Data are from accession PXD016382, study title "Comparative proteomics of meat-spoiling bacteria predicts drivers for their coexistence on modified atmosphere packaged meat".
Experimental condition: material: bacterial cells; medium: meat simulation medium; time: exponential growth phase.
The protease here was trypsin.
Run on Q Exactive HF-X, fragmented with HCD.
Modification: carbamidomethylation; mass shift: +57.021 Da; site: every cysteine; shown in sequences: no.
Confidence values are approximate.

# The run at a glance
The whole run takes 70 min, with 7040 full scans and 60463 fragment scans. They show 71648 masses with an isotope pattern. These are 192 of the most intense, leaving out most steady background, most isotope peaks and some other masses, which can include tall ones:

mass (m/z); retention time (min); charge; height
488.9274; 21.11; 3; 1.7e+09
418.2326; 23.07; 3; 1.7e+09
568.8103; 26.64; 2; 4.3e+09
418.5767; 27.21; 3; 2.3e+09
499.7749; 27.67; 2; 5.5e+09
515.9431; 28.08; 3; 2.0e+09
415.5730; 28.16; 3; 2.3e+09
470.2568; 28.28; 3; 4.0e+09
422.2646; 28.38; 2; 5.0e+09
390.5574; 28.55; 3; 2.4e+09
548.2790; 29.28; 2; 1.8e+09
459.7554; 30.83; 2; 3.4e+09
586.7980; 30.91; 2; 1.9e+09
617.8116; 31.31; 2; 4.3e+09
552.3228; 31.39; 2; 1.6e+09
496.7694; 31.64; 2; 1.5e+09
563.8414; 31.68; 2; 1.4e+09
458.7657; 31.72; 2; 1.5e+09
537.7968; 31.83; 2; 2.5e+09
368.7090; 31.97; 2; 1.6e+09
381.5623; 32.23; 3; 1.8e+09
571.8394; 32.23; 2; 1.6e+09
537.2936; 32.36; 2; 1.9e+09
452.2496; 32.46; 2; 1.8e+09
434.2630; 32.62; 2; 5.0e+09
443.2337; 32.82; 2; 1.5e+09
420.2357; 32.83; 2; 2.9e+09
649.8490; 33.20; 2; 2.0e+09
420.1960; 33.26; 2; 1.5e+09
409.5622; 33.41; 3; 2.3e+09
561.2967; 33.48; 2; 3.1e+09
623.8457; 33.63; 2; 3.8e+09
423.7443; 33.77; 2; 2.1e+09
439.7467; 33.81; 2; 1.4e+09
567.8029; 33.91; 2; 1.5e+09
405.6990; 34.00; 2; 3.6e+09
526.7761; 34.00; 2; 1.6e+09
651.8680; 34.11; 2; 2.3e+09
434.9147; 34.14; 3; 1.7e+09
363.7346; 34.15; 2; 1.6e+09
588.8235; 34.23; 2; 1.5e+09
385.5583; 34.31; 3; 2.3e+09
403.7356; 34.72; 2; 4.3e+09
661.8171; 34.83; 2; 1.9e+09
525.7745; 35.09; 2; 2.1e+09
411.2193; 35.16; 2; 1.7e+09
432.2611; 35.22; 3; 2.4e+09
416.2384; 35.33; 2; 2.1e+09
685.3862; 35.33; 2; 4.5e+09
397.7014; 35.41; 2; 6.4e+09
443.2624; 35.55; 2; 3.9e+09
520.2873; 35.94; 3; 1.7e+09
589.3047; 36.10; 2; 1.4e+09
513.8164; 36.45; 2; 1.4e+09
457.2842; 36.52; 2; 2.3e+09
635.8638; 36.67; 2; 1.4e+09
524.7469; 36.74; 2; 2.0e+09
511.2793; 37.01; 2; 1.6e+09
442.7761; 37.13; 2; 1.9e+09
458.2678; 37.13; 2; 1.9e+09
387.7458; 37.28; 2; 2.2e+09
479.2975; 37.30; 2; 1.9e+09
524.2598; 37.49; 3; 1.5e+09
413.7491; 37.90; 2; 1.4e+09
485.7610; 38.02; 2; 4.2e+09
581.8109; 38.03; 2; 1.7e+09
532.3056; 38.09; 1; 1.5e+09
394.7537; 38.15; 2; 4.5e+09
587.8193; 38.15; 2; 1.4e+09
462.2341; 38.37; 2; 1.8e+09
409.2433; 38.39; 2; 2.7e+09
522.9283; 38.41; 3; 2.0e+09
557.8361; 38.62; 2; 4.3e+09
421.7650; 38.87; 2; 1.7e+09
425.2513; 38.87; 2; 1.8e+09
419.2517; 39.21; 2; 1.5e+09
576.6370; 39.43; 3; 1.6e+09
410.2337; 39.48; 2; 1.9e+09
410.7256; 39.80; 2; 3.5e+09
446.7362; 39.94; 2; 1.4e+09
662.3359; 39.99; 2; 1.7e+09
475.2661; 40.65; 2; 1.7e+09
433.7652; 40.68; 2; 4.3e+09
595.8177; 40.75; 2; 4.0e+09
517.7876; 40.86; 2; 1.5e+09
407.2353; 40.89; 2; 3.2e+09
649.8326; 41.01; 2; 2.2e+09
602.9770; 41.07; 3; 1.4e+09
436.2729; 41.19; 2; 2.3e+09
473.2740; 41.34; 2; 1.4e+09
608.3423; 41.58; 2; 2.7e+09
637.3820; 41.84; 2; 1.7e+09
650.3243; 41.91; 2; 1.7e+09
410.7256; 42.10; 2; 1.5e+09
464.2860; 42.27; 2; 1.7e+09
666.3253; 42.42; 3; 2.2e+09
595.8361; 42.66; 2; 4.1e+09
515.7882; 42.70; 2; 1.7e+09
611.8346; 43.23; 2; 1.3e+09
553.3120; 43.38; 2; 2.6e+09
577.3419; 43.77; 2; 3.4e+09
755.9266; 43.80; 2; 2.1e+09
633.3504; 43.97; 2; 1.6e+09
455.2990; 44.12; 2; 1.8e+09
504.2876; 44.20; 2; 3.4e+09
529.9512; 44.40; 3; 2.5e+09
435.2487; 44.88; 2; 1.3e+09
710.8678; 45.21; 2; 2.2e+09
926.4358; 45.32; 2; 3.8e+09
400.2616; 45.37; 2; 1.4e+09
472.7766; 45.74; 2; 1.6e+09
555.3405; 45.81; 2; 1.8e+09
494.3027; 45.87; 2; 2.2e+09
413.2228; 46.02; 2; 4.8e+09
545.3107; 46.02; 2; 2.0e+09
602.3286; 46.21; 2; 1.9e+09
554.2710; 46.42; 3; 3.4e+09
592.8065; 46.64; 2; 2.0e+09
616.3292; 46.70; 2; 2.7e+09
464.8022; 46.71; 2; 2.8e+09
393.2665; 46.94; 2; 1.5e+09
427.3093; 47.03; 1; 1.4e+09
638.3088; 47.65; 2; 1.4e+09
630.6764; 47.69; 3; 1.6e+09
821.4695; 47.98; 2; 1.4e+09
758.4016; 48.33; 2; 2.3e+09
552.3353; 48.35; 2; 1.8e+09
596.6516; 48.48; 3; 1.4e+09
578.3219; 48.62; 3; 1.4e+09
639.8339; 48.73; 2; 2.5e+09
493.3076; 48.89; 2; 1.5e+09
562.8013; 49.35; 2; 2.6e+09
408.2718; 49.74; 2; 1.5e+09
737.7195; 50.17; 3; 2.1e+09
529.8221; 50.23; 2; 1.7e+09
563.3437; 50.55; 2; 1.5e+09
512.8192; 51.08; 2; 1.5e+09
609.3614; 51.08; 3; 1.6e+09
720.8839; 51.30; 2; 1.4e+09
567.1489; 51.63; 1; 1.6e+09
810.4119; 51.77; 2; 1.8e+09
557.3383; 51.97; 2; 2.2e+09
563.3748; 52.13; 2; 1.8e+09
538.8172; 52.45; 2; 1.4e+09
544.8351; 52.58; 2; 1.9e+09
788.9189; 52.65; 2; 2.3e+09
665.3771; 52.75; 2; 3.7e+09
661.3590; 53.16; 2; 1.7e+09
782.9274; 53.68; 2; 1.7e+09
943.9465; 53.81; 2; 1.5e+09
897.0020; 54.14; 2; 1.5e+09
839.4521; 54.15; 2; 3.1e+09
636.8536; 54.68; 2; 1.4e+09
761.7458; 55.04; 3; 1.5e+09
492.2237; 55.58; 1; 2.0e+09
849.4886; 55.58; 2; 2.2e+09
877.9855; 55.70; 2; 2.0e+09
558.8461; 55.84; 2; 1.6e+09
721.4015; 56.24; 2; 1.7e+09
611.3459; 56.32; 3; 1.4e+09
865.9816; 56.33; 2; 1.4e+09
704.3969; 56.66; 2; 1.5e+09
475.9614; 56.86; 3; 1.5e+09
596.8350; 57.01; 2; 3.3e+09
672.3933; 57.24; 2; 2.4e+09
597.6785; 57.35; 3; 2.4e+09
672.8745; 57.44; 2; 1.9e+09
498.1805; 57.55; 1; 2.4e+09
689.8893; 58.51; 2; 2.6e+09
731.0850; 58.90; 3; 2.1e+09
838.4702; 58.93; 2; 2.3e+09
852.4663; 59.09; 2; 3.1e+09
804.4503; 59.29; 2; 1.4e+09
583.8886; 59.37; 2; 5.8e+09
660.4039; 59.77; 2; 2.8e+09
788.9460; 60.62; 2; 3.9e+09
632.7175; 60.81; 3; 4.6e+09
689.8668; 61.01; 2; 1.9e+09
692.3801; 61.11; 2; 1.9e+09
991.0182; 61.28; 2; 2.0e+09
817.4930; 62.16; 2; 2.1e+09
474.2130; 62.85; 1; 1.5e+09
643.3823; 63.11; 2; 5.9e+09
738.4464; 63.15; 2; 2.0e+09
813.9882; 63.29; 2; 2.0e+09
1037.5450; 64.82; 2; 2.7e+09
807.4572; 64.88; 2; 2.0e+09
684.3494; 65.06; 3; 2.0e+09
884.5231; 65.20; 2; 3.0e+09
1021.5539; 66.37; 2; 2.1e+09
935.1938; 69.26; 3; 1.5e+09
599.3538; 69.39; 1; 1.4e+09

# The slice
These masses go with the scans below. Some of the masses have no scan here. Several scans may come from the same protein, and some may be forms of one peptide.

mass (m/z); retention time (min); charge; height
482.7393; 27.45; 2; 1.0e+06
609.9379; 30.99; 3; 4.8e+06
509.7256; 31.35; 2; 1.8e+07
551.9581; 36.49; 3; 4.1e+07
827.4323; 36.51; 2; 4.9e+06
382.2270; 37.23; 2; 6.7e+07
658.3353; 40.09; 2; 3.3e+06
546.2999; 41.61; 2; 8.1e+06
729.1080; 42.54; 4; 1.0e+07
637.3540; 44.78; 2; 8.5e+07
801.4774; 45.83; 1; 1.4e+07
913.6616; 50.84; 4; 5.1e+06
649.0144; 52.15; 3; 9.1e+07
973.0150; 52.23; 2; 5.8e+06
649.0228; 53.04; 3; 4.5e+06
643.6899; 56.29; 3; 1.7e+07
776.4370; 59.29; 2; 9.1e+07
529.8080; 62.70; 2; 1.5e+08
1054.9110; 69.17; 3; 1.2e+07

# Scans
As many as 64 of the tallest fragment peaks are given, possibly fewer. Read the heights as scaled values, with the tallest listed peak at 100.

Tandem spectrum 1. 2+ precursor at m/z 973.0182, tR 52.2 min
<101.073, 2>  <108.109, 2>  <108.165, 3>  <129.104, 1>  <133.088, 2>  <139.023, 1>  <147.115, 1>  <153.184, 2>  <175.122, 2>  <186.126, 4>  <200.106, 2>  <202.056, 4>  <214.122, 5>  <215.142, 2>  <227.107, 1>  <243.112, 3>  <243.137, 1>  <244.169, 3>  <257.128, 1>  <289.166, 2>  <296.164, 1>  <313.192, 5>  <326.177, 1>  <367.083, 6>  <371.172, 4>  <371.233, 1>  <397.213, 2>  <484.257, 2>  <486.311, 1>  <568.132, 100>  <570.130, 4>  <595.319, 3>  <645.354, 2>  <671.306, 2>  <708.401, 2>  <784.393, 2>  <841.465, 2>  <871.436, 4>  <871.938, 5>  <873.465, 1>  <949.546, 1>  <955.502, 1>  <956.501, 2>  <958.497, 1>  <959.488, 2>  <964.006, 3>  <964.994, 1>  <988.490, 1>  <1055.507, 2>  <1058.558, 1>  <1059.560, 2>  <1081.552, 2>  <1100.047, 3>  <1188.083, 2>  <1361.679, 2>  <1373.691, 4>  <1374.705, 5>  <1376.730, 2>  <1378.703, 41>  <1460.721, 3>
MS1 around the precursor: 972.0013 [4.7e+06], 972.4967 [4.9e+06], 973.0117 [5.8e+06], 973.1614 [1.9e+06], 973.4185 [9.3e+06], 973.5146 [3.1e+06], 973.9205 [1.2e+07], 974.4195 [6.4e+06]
Fragment assignments: a2 129.104; y1 175.122; y2 289.166; b4 371.233; y5 645.354; y7 873.465; parent-H2O^2+ 964.006; y8 988.490
Proposed sequence: GVTIIGTSLDDIDRAENR
Certainty: good, 90%
Protein: Carbamoyl phosphate synthase large chain (carB, A0A1D2LXX8)

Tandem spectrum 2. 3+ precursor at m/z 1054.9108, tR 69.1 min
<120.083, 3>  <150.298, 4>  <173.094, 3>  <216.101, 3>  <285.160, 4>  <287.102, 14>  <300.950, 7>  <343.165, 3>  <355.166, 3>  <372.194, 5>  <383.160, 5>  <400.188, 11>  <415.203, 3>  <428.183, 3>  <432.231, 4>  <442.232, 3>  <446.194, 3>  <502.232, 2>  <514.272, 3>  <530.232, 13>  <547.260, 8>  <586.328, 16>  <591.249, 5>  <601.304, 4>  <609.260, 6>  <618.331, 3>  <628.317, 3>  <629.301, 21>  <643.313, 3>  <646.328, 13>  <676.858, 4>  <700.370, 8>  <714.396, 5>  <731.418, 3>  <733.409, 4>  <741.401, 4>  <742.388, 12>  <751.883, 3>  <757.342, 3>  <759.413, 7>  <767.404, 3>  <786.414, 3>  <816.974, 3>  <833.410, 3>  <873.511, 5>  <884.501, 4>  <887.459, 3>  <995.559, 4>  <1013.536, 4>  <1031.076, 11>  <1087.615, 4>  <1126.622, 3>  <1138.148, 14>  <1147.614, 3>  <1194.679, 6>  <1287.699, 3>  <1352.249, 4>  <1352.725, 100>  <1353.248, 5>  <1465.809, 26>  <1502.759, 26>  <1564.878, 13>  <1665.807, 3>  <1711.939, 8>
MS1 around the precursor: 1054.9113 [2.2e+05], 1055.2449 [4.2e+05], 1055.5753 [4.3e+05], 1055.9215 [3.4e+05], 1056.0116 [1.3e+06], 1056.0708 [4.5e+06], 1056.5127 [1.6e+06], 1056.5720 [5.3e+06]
Fragment assignments: b2 173.094; b4-H2O 343.165; b5-H2O 442.232; y7-H2O 733.409; b8-H2O 757.342; y15^2+ 816.974; y16^2+ 873.511; y18^2+ 995.559; y19^2+ 1031.076; y20^2+ 1087.615; y21^2+ 1138.148; y22^2+ 1194.679; y24^2+ 1287.699; y25^2+ 1352.249
Proposed sequence: TATSVEDAITIAEDIGYPVLVRPSYVLGGR
Certainty: good, 90%
Protein: Carbamoyl phosphate synthase large chain (carB, A0A1D2LXX8)

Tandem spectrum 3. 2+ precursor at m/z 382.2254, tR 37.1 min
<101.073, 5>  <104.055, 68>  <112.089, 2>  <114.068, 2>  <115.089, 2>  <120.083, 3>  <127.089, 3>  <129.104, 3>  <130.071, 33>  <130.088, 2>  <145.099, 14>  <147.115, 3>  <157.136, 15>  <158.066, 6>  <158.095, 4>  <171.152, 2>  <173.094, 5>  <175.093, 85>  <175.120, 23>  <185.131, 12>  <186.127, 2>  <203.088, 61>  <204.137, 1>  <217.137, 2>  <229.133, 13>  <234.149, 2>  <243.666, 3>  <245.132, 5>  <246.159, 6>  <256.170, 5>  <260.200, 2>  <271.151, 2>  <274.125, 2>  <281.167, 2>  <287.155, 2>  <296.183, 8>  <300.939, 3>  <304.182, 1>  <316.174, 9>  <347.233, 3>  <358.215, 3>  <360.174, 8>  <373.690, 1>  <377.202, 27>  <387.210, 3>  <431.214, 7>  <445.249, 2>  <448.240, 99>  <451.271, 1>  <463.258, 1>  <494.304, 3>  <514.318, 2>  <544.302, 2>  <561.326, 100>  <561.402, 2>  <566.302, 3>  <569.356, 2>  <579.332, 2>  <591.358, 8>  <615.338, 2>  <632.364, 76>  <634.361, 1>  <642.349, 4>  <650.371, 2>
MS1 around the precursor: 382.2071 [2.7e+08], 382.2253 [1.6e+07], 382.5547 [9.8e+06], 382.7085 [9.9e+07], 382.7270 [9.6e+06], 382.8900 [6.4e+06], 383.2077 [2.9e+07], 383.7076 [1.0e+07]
Fragment assignments: immonium F 120.083; y1-H2O 129.104; y1-NH3 130.088; a2 145.099; y1 147.115; b2 173.094; y2 234.149; y5^2+ 296.183; y3 347.233; y4 494.304; y5 591.358
Proposed sequence: TAPFLSK
Certainty: fair, 80%
Protein: Carbamoyl phosphate synthase large chain (carB, A0A1D2LXX8), if the peptide is right

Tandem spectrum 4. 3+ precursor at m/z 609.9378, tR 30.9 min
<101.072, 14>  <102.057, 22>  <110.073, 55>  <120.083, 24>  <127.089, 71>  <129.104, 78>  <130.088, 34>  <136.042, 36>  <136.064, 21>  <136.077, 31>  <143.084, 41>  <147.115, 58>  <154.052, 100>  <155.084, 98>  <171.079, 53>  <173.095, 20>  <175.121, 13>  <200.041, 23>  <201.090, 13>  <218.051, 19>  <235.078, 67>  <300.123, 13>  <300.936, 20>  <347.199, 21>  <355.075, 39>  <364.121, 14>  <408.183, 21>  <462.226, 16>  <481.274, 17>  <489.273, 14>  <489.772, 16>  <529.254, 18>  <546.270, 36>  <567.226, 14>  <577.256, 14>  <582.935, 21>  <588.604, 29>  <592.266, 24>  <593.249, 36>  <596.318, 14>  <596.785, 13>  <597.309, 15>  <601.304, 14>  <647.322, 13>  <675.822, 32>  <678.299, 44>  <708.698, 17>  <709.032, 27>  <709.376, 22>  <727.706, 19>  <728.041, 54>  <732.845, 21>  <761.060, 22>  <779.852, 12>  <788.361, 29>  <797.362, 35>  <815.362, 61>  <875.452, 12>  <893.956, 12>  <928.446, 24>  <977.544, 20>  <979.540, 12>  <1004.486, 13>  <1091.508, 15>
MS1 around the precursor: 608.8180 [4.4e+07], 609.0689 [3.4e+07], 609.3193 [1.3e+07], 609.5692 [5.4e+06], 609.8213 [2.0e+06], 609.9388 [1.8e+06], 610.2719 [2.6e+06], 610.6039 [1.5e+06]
Fragment assignments: immonium E 102.057; immonium H 110.073; y1-H2O 129.104; y1-NH3 130.088; immonium Y 136.077; y1 147.115; b2-CH4SO 171.079; b2 235.078; b3-CH4SO 300.123; y3 347.199; b3 364.121; y7^2+ 408.183; y4 462.226; y9^2+ 546.270; y5 577.256; parent-CH4SO^3+ 588.604; y10^2+ 596.785; y12^2+ 675.822; y6 678.299; y13^2+ 732.845; y14-H2O^2+ 788.361; y14^2+ 797.362; y7 815.362; y8 928.446; y9 1091.508
Proposed sequence: SM[+15.9949]ENGTTYLHTDDAEK
Certainty: firm, 99%
Protein: Carbamoyl phosphate synthase large chain (carB, A0A1D2LXX8)

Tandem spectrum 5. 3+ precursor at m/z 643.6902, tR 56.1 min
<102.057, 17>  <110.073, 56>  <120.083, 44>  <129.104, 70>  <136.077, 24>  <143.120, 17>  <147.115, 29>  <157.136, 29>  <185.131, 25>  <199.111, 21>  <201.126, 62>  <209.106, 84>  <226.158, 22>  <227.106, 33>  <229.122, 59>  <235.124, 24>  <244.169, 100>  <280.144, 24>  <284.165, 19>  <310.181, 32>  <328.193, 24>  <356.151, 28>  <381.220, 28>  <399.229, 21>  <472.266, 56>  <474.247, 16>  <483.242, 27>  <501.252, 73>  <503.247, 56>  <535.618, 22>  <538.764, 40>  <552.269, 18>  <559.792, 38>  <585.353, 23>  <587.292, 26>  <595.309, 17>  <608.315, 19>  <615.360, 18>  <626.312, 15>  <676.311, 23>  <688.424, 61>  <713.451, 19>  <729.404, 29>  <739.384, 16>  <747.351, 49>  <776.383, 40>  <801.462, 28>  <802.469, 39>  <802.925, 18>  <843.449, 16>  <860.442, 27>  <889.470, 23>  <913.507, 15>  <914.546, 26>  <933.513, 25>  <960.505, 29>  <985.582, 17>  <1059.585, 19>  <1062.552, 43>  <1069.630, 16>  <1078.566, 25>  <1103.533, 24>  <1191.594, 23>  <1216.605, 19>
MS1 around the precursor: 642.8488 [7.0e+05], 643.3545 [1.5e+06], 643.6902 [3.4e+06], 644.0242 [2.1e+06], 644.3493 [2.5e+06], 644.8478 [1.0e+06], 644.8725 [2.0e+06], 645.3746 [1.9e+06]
Fragment assignments: immonium E 102.057; immonium F 120.083; y1-H2O 129.104; y1 147.115; y2-H2O 226.158; y2 244.169; y4 472.266; b9^2+ 552.269; y5 585.353; b5 676.311; y6 713.451; b12^2+ 729.404; b6 747.351; b14^2+ 843.449; b7 860.442; y9 1069.630; b9 1103.533; b10 1216.605
Proposed sequence: DRFEQALNELKIPMPK
Certainty: firm, 99%
Protein: Carbamoyl phosphate synthase large chain (carB, A0A1D2LXX8)

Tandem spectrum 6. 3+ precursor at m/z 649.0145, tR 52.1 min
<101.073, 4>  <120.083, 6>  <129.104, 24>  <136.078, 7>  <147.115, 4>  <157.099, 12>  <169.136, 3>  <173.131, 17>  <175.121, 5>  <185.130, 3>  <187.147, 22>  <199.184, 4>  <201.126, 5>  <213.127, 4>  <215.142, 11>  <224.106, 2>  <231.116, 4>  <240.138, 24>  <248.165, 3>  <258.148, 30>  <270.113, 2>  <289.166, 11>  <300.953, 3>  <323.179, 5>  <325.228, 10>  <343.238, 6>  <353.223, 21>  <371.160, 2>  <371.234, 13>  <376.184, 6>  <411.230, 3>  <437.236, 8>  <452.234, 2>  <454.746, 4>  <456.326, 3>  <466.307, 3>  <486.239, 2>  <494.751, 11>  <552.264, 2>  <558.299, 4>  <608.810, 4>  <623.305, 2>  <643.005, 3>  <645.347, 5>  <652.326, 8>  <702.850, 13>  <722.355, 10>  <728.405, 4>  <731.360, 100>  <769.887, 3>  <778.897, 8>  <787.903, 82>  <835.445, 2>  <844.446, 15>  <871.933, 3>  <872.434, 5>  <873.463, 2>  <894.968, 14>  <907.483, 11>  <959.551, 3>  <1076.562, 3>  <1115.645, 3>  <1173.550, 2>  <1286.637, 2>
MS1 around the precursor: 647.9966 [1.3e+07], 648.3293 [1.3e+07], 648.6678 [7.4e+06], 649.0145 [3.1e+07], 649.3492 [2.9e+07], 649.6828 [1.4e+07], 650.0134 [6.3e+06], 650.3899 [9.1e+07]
The same neutral mass as scan 1, in a different charge state and at about the same time. Shared peaks include that scan's b4, y1, y2, y5 and y7.
Fragment assignments: a2 129.104; b2 157.099; VT-CO internal 173.131; y1 175.121; TI-CO internal 187.147; VT internal 201.126; TI internal 215.142; b3-H2O 240.138; b3 258.148; y2 289.166; y5^2+ 323.179; a4 343.238; b4-H2O 353.223; b4 371.234; y7^2+ 437.236; b5-H2O 466.307; y8-NH3^2+ 486.239; y8^2+ 494.751; y9^2+ 552.264; y10^2+ 608.810; parent-H2O^3+ 643.005; y5 645.347; y11^2+ 652.326; y12^2+ 702.850; y13-H2O^2+ 722.355; y13^2+ 731.360; y14-H2O^2+ 778.897; y14^2+ 787.903; y15-H2O^2+ 835.445; y15^2+ 844.446; y7 873.463; y16^2+ 894.968
Proposed sequence: GVTIIGTSLDDIDRAENR
Certainty: firm, 99%
Protein: Carbamoyl phosphate synthase large chain (carB, A0A1D2LXX8)

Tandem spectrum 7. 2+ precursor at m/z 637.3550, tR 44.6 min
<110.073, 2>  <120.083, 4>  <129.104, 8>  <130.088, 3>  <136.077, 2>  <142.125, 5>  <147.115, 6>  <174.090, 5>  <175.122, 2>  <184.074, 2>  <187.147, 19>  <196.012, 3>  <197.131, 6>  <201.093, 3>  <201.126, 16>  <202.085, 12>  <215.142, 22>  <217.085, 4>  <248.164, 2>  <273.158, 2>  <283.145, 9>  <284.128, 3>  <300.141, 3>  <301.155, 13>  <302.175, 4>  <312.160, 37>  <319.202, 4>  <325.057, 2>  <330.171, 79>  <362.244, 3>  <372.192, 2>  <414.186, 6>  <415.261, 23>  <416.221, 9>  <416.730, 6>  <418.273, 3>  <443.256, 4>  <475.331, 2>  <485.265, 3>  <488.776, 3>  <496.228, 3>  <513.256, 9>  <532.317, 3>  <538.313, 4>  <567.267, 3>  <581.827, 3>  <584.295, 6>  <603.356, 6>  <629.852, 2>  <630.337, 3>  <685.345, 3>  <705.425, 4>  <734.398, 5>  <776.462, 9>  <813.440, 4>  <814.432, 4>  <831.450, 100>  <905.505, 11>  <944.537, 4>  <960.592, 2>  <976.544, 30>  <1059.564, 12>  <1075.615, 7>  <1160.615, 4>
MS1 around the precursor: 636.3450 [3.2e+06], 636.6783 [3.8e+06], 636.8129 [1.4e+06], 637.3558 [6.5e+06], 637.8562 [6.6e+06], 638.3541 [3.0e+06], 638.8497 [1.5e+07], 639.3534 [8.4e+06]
Fragment assignments: y1-H2O 129.104; y1-NH3 130.088; y1 147.115; a2 187.147; b2-H2O 197.131; b2 215.142; TD internal 217.085; y2 248.164; PMA internal 300.141; b3-H2O 312.160; y3 319.202; b3 330.171; PMAN internal 414.186; a4 415.261; y4 418.273; b4 443.256; PMANV internal 513.256; y5 532.317; PMANVA internal 584.295; y6 603.356; y7 734.398; y8-H2O 813.440; y8-NH3 814.432; y8 831.450; y9 944.537; y10 1059.564; y11 1160.615
Proposed sequence: ITDIPMANVATK
Certainty: firm, 99%
Protein: Carbamoyl phosphate synthase large chain (carB, A0A1D2LXX8)

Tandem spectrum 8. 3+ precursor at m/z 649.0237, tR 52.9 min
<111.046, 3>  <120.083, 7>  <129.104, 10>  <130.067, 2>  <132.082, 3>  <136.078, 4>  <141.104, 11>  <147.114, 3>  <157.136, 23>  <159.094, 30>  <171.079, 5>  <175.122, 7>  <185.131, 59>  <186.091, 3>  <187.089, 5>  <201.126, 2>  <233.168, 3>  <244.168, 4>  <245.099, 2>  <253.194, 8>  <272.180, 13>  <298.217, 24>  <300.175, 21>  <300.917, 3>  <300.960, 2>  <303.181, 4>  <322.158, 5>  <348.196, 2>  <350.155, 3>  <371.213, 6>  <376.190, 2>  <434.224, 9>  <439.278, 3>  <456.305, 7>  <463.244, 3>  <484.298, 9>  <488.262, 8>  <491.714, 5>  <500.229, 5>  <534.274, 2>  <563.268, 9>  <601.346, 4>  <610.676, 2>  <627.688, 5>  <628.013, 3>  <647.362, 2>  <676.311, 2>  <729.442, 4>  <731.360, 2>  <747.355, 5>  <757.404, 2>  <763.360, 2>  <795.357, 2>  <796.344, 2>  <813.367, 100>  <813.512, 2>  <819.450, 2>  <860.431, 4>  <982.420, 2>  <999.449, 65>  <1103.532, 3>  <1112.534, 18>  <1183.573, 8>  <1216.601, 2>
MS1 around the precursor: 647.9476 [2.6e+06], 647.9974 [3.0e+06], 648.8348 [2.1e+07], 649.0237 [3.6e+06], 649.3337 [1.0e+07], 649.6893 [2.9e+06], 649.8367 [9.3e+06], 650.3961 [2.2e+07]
Compared with scan 5, this peptide measures about 16.00 Da heavier. The peaks in common include that scan's b5, b6, b7, b9, b10, y1 and y2. Shifted by that mass: scan 5's y4 to 488.262, y5 to 601.346, y6 to 729.442.
Fragment assignments: immonium F 120.083; y1-H2O 129.104; y1 147.114; y2 244.168; y4 488.262; y5 601.346; y15^3+ 610.676; parent-CH4SO^3+ 627.688; b5 676.311; y6 729.442; b6 747.355; b7 860.431; b9 1103.532; b10 1216.601
Proposed sequence: DRFEQALNELKIPM[+15.9949]PK
Certainty: good, 90%
Protein: Carbamoyl phosphate synthase large chain (carB, A0A1D2LXX8)

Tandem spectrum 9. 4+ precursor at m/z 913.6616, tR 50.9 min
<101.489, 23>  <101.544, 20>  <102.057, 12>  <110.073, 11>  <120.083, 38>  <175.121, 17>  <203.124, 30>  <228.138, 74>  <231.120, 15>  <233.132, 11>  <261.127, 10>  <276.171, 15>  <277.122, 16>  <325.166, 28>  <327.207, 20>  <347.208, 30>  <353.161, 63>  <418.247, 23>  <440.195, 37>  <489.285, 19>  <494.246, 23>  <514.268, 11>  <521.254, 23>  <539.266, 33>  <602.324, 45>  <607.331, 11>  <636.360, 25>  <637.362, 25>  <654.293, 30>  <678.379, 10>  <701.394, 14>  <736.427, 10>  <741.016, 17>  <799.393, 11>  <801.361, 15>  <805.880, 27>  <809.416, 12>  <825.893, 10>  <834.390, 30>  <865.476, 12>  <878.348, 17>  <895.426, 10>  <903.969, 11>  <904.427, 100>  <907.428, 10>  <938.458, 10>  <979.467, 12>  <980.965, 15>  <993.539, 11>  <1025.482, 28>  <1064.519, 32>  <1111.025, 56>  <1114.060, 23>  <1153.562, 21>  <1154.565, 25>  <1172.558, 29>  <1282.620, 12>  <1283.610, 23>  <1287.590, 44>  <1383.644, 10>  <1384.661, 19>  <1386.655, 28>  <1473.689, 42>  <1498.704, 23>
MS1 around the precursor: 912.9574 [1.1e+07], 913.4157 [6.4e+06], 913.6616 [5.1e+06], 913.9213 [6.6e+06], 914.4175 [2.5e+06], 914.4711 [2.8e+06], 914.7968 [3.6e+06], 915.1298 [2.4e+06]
Fragment assignments: immonium E 102.057; immonium H 110.073; immonium F 120.083; a2 203.124; b2 231.120; y18^3+ 741.016; y14^2+ 825.893; b8 878.348; y15^2+ 907.428; y16^2+ 980.965; y18^2+ 1111.025; y23^2+ 1386.655
Proposed sequence: MVDTCAAEFESSTPYFYSAYEHENESVKTEK picked at isotope +2
Certainty: tentative, 60%
Protein: Carbamoyl phosphate synthase large chain (carB, A0A1D2LXX8), if the peptide is right

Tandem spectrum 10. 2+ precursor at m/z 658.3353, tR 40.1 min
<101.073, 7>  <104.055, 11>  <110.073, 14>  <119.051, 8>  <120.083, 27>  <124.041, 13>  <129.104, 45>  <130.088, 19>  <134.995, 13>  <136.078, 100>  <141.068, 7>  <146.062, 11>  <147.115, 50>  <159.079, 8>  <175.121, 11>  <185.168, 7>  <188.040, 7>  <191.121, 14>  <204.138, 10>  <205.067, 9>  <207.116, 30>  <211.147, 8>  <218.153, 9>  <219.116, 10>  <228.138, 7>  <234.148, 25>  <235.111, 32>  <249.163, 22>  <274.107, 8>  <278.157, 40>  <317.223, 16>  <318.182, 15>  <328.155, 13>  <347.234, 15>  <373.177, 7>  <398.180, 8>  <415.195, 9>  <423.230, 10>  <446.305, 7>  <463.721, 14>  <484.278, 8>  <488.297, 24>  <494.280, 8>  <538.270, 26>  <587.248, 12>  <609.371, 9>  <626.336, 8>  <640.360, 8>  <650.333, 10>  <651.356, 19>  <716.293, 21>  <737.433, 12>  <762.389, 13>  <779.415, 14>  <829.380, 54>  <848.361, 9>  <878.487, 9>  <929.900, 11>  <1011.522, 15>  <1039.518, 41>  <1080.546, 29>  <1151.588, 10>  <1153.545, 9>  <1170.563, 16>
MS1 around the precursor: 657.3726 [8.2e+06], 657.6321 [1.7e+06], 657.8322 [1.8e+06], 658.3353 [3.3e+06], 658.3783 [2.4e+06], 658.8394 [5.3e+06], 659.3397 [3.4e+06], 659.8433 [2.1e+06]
Fragment assignments: immonium Q 101.073; immonium M 104.055; y1-H2O 129.104; y1-NH3 130.088; immonium Y 136.078; b2-CH4SO 141.068; y1 147.115; b2 205.067; y2 234.148; y3 347.234; y4 446.305; y5 609.371; parent-CH4SO^2+ 626.336; y6 737.433
Proposed sequence: GM[+15.9949]M[+15.9949]NIQYVISK
Certainty: firm, 99%
Protein: Carbamoyl phosphate synthase large chain (carB, A0A1D2LXX8)
Looks chimeric with: REEGDELPIMK, 2+, precursor 658.84. Ions: y2 278.157; y4 488.297; b5 587.248; b6 716.293; b7 829.380; b9 1039.518; b10 1170.563

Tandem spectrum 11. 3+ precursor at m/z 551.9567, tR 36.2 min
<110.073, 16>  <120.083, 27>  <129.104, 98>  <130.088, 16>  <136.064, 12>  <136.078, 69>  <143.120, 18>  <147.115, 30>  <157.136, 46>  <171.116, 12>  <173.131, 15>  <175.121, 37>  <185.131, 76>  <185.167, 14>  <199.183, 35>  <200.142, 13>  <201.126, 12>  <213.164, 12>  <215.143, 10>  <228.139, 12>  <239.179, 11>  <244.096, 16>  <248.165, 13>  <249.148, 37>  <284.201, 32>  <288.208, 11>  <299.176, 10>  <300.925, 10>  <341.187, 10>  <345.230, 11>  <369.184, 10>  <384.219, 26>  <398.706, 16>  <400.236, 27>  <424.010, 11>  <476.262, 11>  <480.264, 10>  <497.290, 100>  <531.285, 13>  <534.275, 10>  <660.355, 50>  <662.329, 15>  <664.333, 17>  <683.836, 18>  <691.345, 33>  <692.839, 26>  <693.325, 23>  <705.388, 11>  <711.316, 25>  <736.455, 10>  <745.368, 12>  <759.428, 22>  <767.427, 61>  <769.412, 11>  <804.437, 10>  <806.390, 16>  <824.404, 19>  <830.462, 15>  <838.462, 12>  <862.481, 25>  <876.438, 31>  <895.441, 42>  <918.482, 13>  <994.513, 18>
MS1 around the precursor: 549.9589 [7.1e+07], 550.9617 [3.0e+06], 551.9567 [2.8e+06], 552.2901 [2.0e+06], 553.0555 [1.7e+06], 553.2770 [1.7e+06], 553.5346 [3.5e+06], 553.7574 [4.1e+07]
Fragment assignments: immonium H 110.073; immonium Y 136.078; y1 175.121; a3 200.142; b3 228.139; y4^2+ 249.148; IAV internal 284.201; y3 400.236; y4-NH3 480.264; y4 497.290; y5 660.355; b8 711.316; y6 759.428; b9-H2O 806.390; b9 824.404; y7 830.462; b10 895.441; b11 994.513
Proposed sequence: AGVHSGDSIAVYPPQR
Certainty: firm, 99%
Protein: Carbamoyl phosphate synthase large chain (carB, A0A1D2LXX8)

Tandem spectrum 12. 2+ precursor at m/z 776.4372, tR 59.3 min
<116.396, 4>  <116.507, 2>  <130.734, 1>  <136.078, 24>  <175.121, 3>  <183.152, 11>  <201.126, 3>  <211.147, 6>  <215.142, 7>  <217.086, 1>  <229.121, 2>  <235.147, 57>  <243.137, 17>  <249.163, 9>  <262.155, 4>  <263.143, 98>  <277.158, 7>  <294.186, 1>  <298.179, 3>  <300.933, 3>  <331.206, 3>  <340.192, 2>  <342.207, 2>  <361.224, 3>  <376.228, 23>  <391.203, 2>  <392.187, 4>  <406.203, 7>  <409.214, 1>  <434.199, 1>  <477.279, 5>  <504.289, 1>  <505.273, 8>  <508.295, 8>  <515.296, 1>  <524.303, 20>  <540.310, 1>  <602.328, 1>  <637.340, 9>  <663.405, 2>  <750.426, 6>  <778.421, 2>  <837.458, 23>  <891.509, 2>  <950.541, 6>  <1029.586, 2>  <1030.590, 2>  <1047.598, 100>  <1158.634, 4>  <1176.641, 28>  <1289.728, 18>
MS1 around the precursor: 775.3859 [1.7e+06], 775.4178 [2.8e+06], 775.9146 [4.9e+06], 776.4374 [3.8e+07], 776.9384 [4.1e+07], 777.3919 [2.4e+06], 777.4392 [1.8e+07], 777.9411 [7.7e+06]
Fragment assignments: immonium Y 136.078; y1 175.121; PI-CO internal 183.152; IS internal 201.126; PI internal 211.147; IE-CO internal 215.142; a2 235.147; IE internal 243.137; YI-CO internal 249.163; y2 262.155; b2 263.143; YI internal 277.158; PIS internal 298.179; IEP internal 340.192; y3 361.224; b3 376.228; YIE internal 406.203; a4 477.279; b4 505.273; y4 508.295; y9-H2O^2+ 515.296; y9^2+ 524.303; PISLE internal 540.310; b5 602.328; y5 637.340; y6 750.426; y7 837.458; y8 950.541; y9-H2O 1029.586; y9-H2O 13C 1030.590; y9 1047.598; y10-H2O 1158.634; y10 1176.641; y11 1289.728
Proposed sequence: VYIEPISLEFVSR
Certainty: firm, 99%
Protein: Carbamoyl phosphate synthase large chain (carB, A0A1D2LXX8)

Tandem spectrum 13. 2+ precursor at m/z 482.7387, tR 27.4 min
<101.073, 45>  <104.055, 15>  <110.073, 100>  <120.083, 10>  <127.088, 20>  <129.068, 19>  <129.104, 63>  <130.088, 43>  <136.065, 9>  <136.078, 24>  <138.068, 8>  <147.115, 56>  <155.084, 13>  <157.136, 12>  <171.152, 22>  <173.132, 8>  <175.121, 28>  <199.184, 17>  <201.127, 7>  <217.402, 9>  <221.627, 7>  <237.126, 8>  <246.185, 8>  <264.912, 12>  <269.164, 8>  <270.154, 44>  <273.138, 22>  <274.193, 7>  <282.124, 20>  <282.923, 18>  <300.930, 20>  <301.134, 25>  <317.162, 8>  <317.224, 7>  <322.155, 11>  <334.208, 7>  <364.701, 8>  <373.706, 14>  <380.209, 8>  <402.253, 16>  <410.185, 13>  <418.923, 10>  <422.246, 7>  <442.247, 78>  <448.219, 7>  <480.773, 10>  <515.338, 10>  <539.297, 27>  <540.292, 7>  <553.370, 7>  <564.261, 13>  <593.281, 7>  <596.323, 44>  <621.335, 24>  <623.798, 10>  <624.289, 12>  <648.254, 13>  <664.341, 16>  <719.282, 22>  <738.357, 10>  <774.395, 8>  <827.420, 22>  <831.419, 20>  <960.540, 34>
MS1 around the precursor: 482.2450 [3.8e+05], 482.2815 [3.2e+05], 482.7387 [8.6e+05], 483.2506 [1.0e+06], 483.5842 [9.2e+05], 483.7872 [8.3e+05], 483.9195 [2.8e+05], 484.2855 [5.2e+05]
Fragment assignments: immonium M 104.055; immonium H 110.073; y1-H2O 129.104; y1-NH3 130.088; immonium Y 136.078; y1 147.115; y2 246.185; a2 273.138; b2 301.134; y3 317.224; b5 648.254; y6 664.341; b6 719.282; y7 827.420
Proposed sequence: HYMTN[+0.9840]AVK
Certainty: good, 95%
Protein: Carbamoyl phosphate synthase large chain (carB, A0A1D2LXX8)

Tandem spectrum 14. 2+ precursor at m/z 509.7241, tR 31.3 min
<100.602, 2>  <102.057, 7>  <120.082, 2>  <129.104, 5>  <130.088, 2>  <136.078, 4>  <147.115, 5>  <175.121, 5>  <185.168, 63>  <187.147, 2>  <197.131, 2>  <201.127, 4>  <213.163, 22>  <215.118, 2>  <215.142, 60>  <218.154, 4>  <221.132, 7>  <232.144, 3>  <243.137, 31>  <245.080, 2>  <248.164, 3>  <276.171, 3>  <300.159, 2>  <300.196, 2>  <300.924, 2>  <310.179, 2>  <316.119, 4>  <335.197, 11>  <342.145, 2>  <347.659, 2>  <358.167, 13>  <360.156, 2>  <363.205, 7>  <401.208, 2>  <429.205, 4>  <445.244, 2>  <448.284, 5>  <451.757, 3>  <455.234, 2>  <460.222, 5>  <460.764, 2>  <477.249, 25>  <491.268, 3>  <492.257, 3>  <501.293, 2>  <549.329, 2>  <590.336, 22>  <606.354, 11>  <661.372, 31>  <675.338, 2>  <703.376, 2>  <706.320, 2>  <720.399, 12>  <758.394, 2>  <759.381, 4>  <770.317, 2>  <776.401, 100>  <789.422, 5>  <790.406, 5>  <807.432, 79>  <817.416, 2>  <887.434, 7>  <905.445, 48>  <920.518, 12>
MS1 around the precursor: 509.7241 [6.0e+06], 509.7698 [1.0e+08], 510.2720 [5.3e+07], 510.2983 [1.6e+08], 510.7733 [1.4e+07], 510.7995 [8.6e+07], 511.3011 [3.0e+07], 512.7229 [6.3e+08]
Fragment assignments: immonium F 120.082; y1-NH3 130.088; y1 147.115; a2 221.132; b3-H2O 360.156; y6 770.317
Proposed sequence: TFEESMM[+15.9949]K
Certainty: tentative, 45%
Other possibilities: TFEESM[+15.9949]MK [tentative, 40%]
Protein: Carbamoyl phosphate synthase large chain (carB, A0A1D2LXX8)

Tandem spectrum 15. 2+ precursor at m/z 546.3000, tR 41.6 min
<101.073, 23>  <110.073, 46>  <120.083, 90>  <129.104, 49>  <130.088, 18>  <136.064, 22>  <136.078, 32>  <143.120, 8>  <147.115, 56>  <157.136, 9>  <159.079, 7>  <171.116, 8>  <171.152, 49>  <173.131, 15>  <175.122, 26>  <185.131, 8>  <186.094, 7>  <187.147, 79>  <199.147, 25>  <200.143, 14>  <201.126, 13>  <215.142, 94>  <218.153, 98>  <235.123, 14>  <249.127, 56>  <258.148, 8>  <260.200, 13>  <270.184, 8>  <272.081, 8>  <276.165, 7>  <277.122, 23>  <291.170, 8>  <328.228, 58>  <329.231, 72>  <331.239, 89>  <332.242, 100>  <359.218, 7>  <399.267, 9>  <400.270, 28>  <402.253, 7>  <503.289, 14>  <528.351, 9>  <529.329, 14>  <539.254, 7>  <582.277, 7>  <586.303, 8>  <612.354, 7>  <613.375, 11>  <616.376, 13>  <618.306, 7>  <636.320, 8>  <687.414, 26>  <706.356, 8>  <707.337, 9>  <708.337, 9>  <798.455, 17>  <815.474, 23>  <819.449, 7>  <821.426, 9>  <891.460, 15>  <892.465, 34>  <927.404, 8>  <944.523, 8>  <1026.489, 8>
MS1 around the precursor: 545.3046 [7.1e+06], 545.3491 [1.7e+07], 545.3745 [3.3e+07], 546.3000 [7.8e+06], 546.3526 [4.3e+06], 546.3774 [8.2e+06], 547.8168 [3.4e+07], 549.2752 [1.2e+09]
Fragment assignments: immonium Q 101.073; immonium F 120.083; y1-H2O 129.104; y1-NH3 130.088; y1 147.115; a2 249.127; y2 260.200; b2 277.122; y4 503.289; y5 616.376; y6 687.414; y7 815.474; y8 944.523
Proposed sequence: FEQALNELK
Certainty: firm, 99%
Protein: Carbamoyl phosphate synthase large chain (carB, A0A1D2LXX8)

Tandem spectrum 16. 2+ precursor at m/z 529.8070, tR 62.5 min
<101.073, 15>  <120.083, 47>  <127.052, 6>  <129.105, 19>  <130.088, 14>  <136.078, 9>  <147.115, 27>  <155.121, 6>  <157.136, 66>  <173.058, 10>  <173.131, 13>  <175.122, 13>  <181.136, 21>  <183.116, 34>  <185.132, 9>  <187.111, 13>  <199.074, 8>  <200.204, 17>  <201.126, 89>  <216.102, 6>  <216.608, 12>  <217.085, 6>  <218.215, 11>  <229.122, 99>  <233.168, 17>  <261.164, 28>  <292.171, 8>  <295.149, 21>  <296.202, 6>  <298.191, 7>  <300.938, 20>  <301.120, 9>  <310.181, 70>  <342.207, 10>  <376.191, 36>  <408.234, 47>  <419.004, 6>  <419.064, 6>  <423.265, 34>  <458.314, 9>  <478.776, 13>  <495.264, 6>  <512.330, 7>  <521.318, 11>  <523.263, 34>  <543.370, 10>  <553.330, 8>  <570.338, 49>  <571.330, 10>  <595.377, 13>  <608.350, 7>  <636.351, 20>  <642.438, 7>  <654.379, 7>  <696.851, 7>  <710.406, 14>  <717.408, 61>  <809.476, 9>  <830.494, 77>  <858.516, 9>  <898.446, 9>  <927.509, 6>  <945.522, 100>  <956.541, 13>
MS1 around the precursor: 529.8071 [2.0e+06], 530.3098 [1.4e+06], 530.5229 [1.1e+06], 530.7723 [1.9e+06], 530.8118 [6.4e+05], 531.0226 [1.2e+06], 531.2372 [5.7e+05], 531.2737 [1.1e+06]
Fragment assignments: immonium F 120.083; y1-H2O 129.105; y1-NH3 130.088; immonium Y 136.078; y1 147.115; a2 201.126; b2 229.122; LF-CO internal 233.168; LF internal 261.164; y2-H2O 292.171; FF internal 295.149; y2 310.181; b3 342.207; DLF internal 376.191; LFF internal 408.234; y3 423.265; LFFL internal 521.318; DLFF internal 523.263; y4 570.338; a5 608.350; b5 636.351; y5 717.408; y6 830.494; y7-H2O 927.509; y7 945.522
Proposed sequence: IDLFFLYK
Certainty: firm, 99%
Protein: Carbamoyl phosphate synthase large chain (carB, A0A1D2LXX8)

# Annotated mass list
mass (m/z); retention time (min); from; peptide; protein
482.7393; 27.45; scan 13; HYMTN[+0.9840]AVK; carB
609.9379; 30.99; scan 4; SM[+15.9949]ENGTTYLHTDDAEK; carB
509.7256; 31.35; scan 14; TFEESMM[+15.9949]K (site uncertain); carB
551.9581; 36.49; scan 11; AGVHSGDSIAVYPPQR; carB
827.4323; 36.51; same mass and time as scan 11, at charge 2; AGVHSGDSIAVYPPQR; carB
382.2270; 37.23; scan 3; TAPFLSK (uncertain); carB, if the peptide is right
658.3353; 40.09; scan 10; GM[+15.9949]M[+15.9949]NIQYVISK; carB
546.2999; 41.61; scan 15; FEQALNELK; carB
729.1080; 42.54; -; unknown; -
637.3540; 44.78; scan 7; ITDIPMANVATK; carB
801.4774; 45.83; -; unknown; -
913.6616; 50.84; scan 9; MVDTCAAEFESSTPYFYSAYEHENESVKTEK picked at isotope +2 (uncertain); carB, if the peptide is right
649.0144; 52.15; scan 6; GVTIIGTSLDDIDRAENR; carB
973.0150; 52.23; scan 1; GVTIIGTSLDDIDRAENR; carB
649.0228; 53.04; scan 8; DRFEQALNELKIPM[+15.9949]PK; carB
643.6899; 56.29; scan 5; DRFEQALNELKIPMPK; carB
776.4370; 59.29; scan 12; VYIEPISLEFVSR; carB
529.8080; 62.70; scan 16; IDLFFLYK; carB
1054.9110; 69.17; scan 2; TATSVEDAITIAEDIGYPVLVRPSYVLGGR; carB

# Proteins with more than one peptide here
- Scans 1, 2, 4, 5, 6, 7, 8, 10, 11, 12, 13, 14, 15 and 16: 12 peptides of Carbamoyl phosphate synthase large chain (carB, A0A1D2LXX8). These scans cover residues 64-76, 388-395, 399-414, 454-461, 650-683, 686-715, 728-735, 776-791, 815-825 and 847-858 of its 1058 residues. Scans 3 and 9 may belong here too.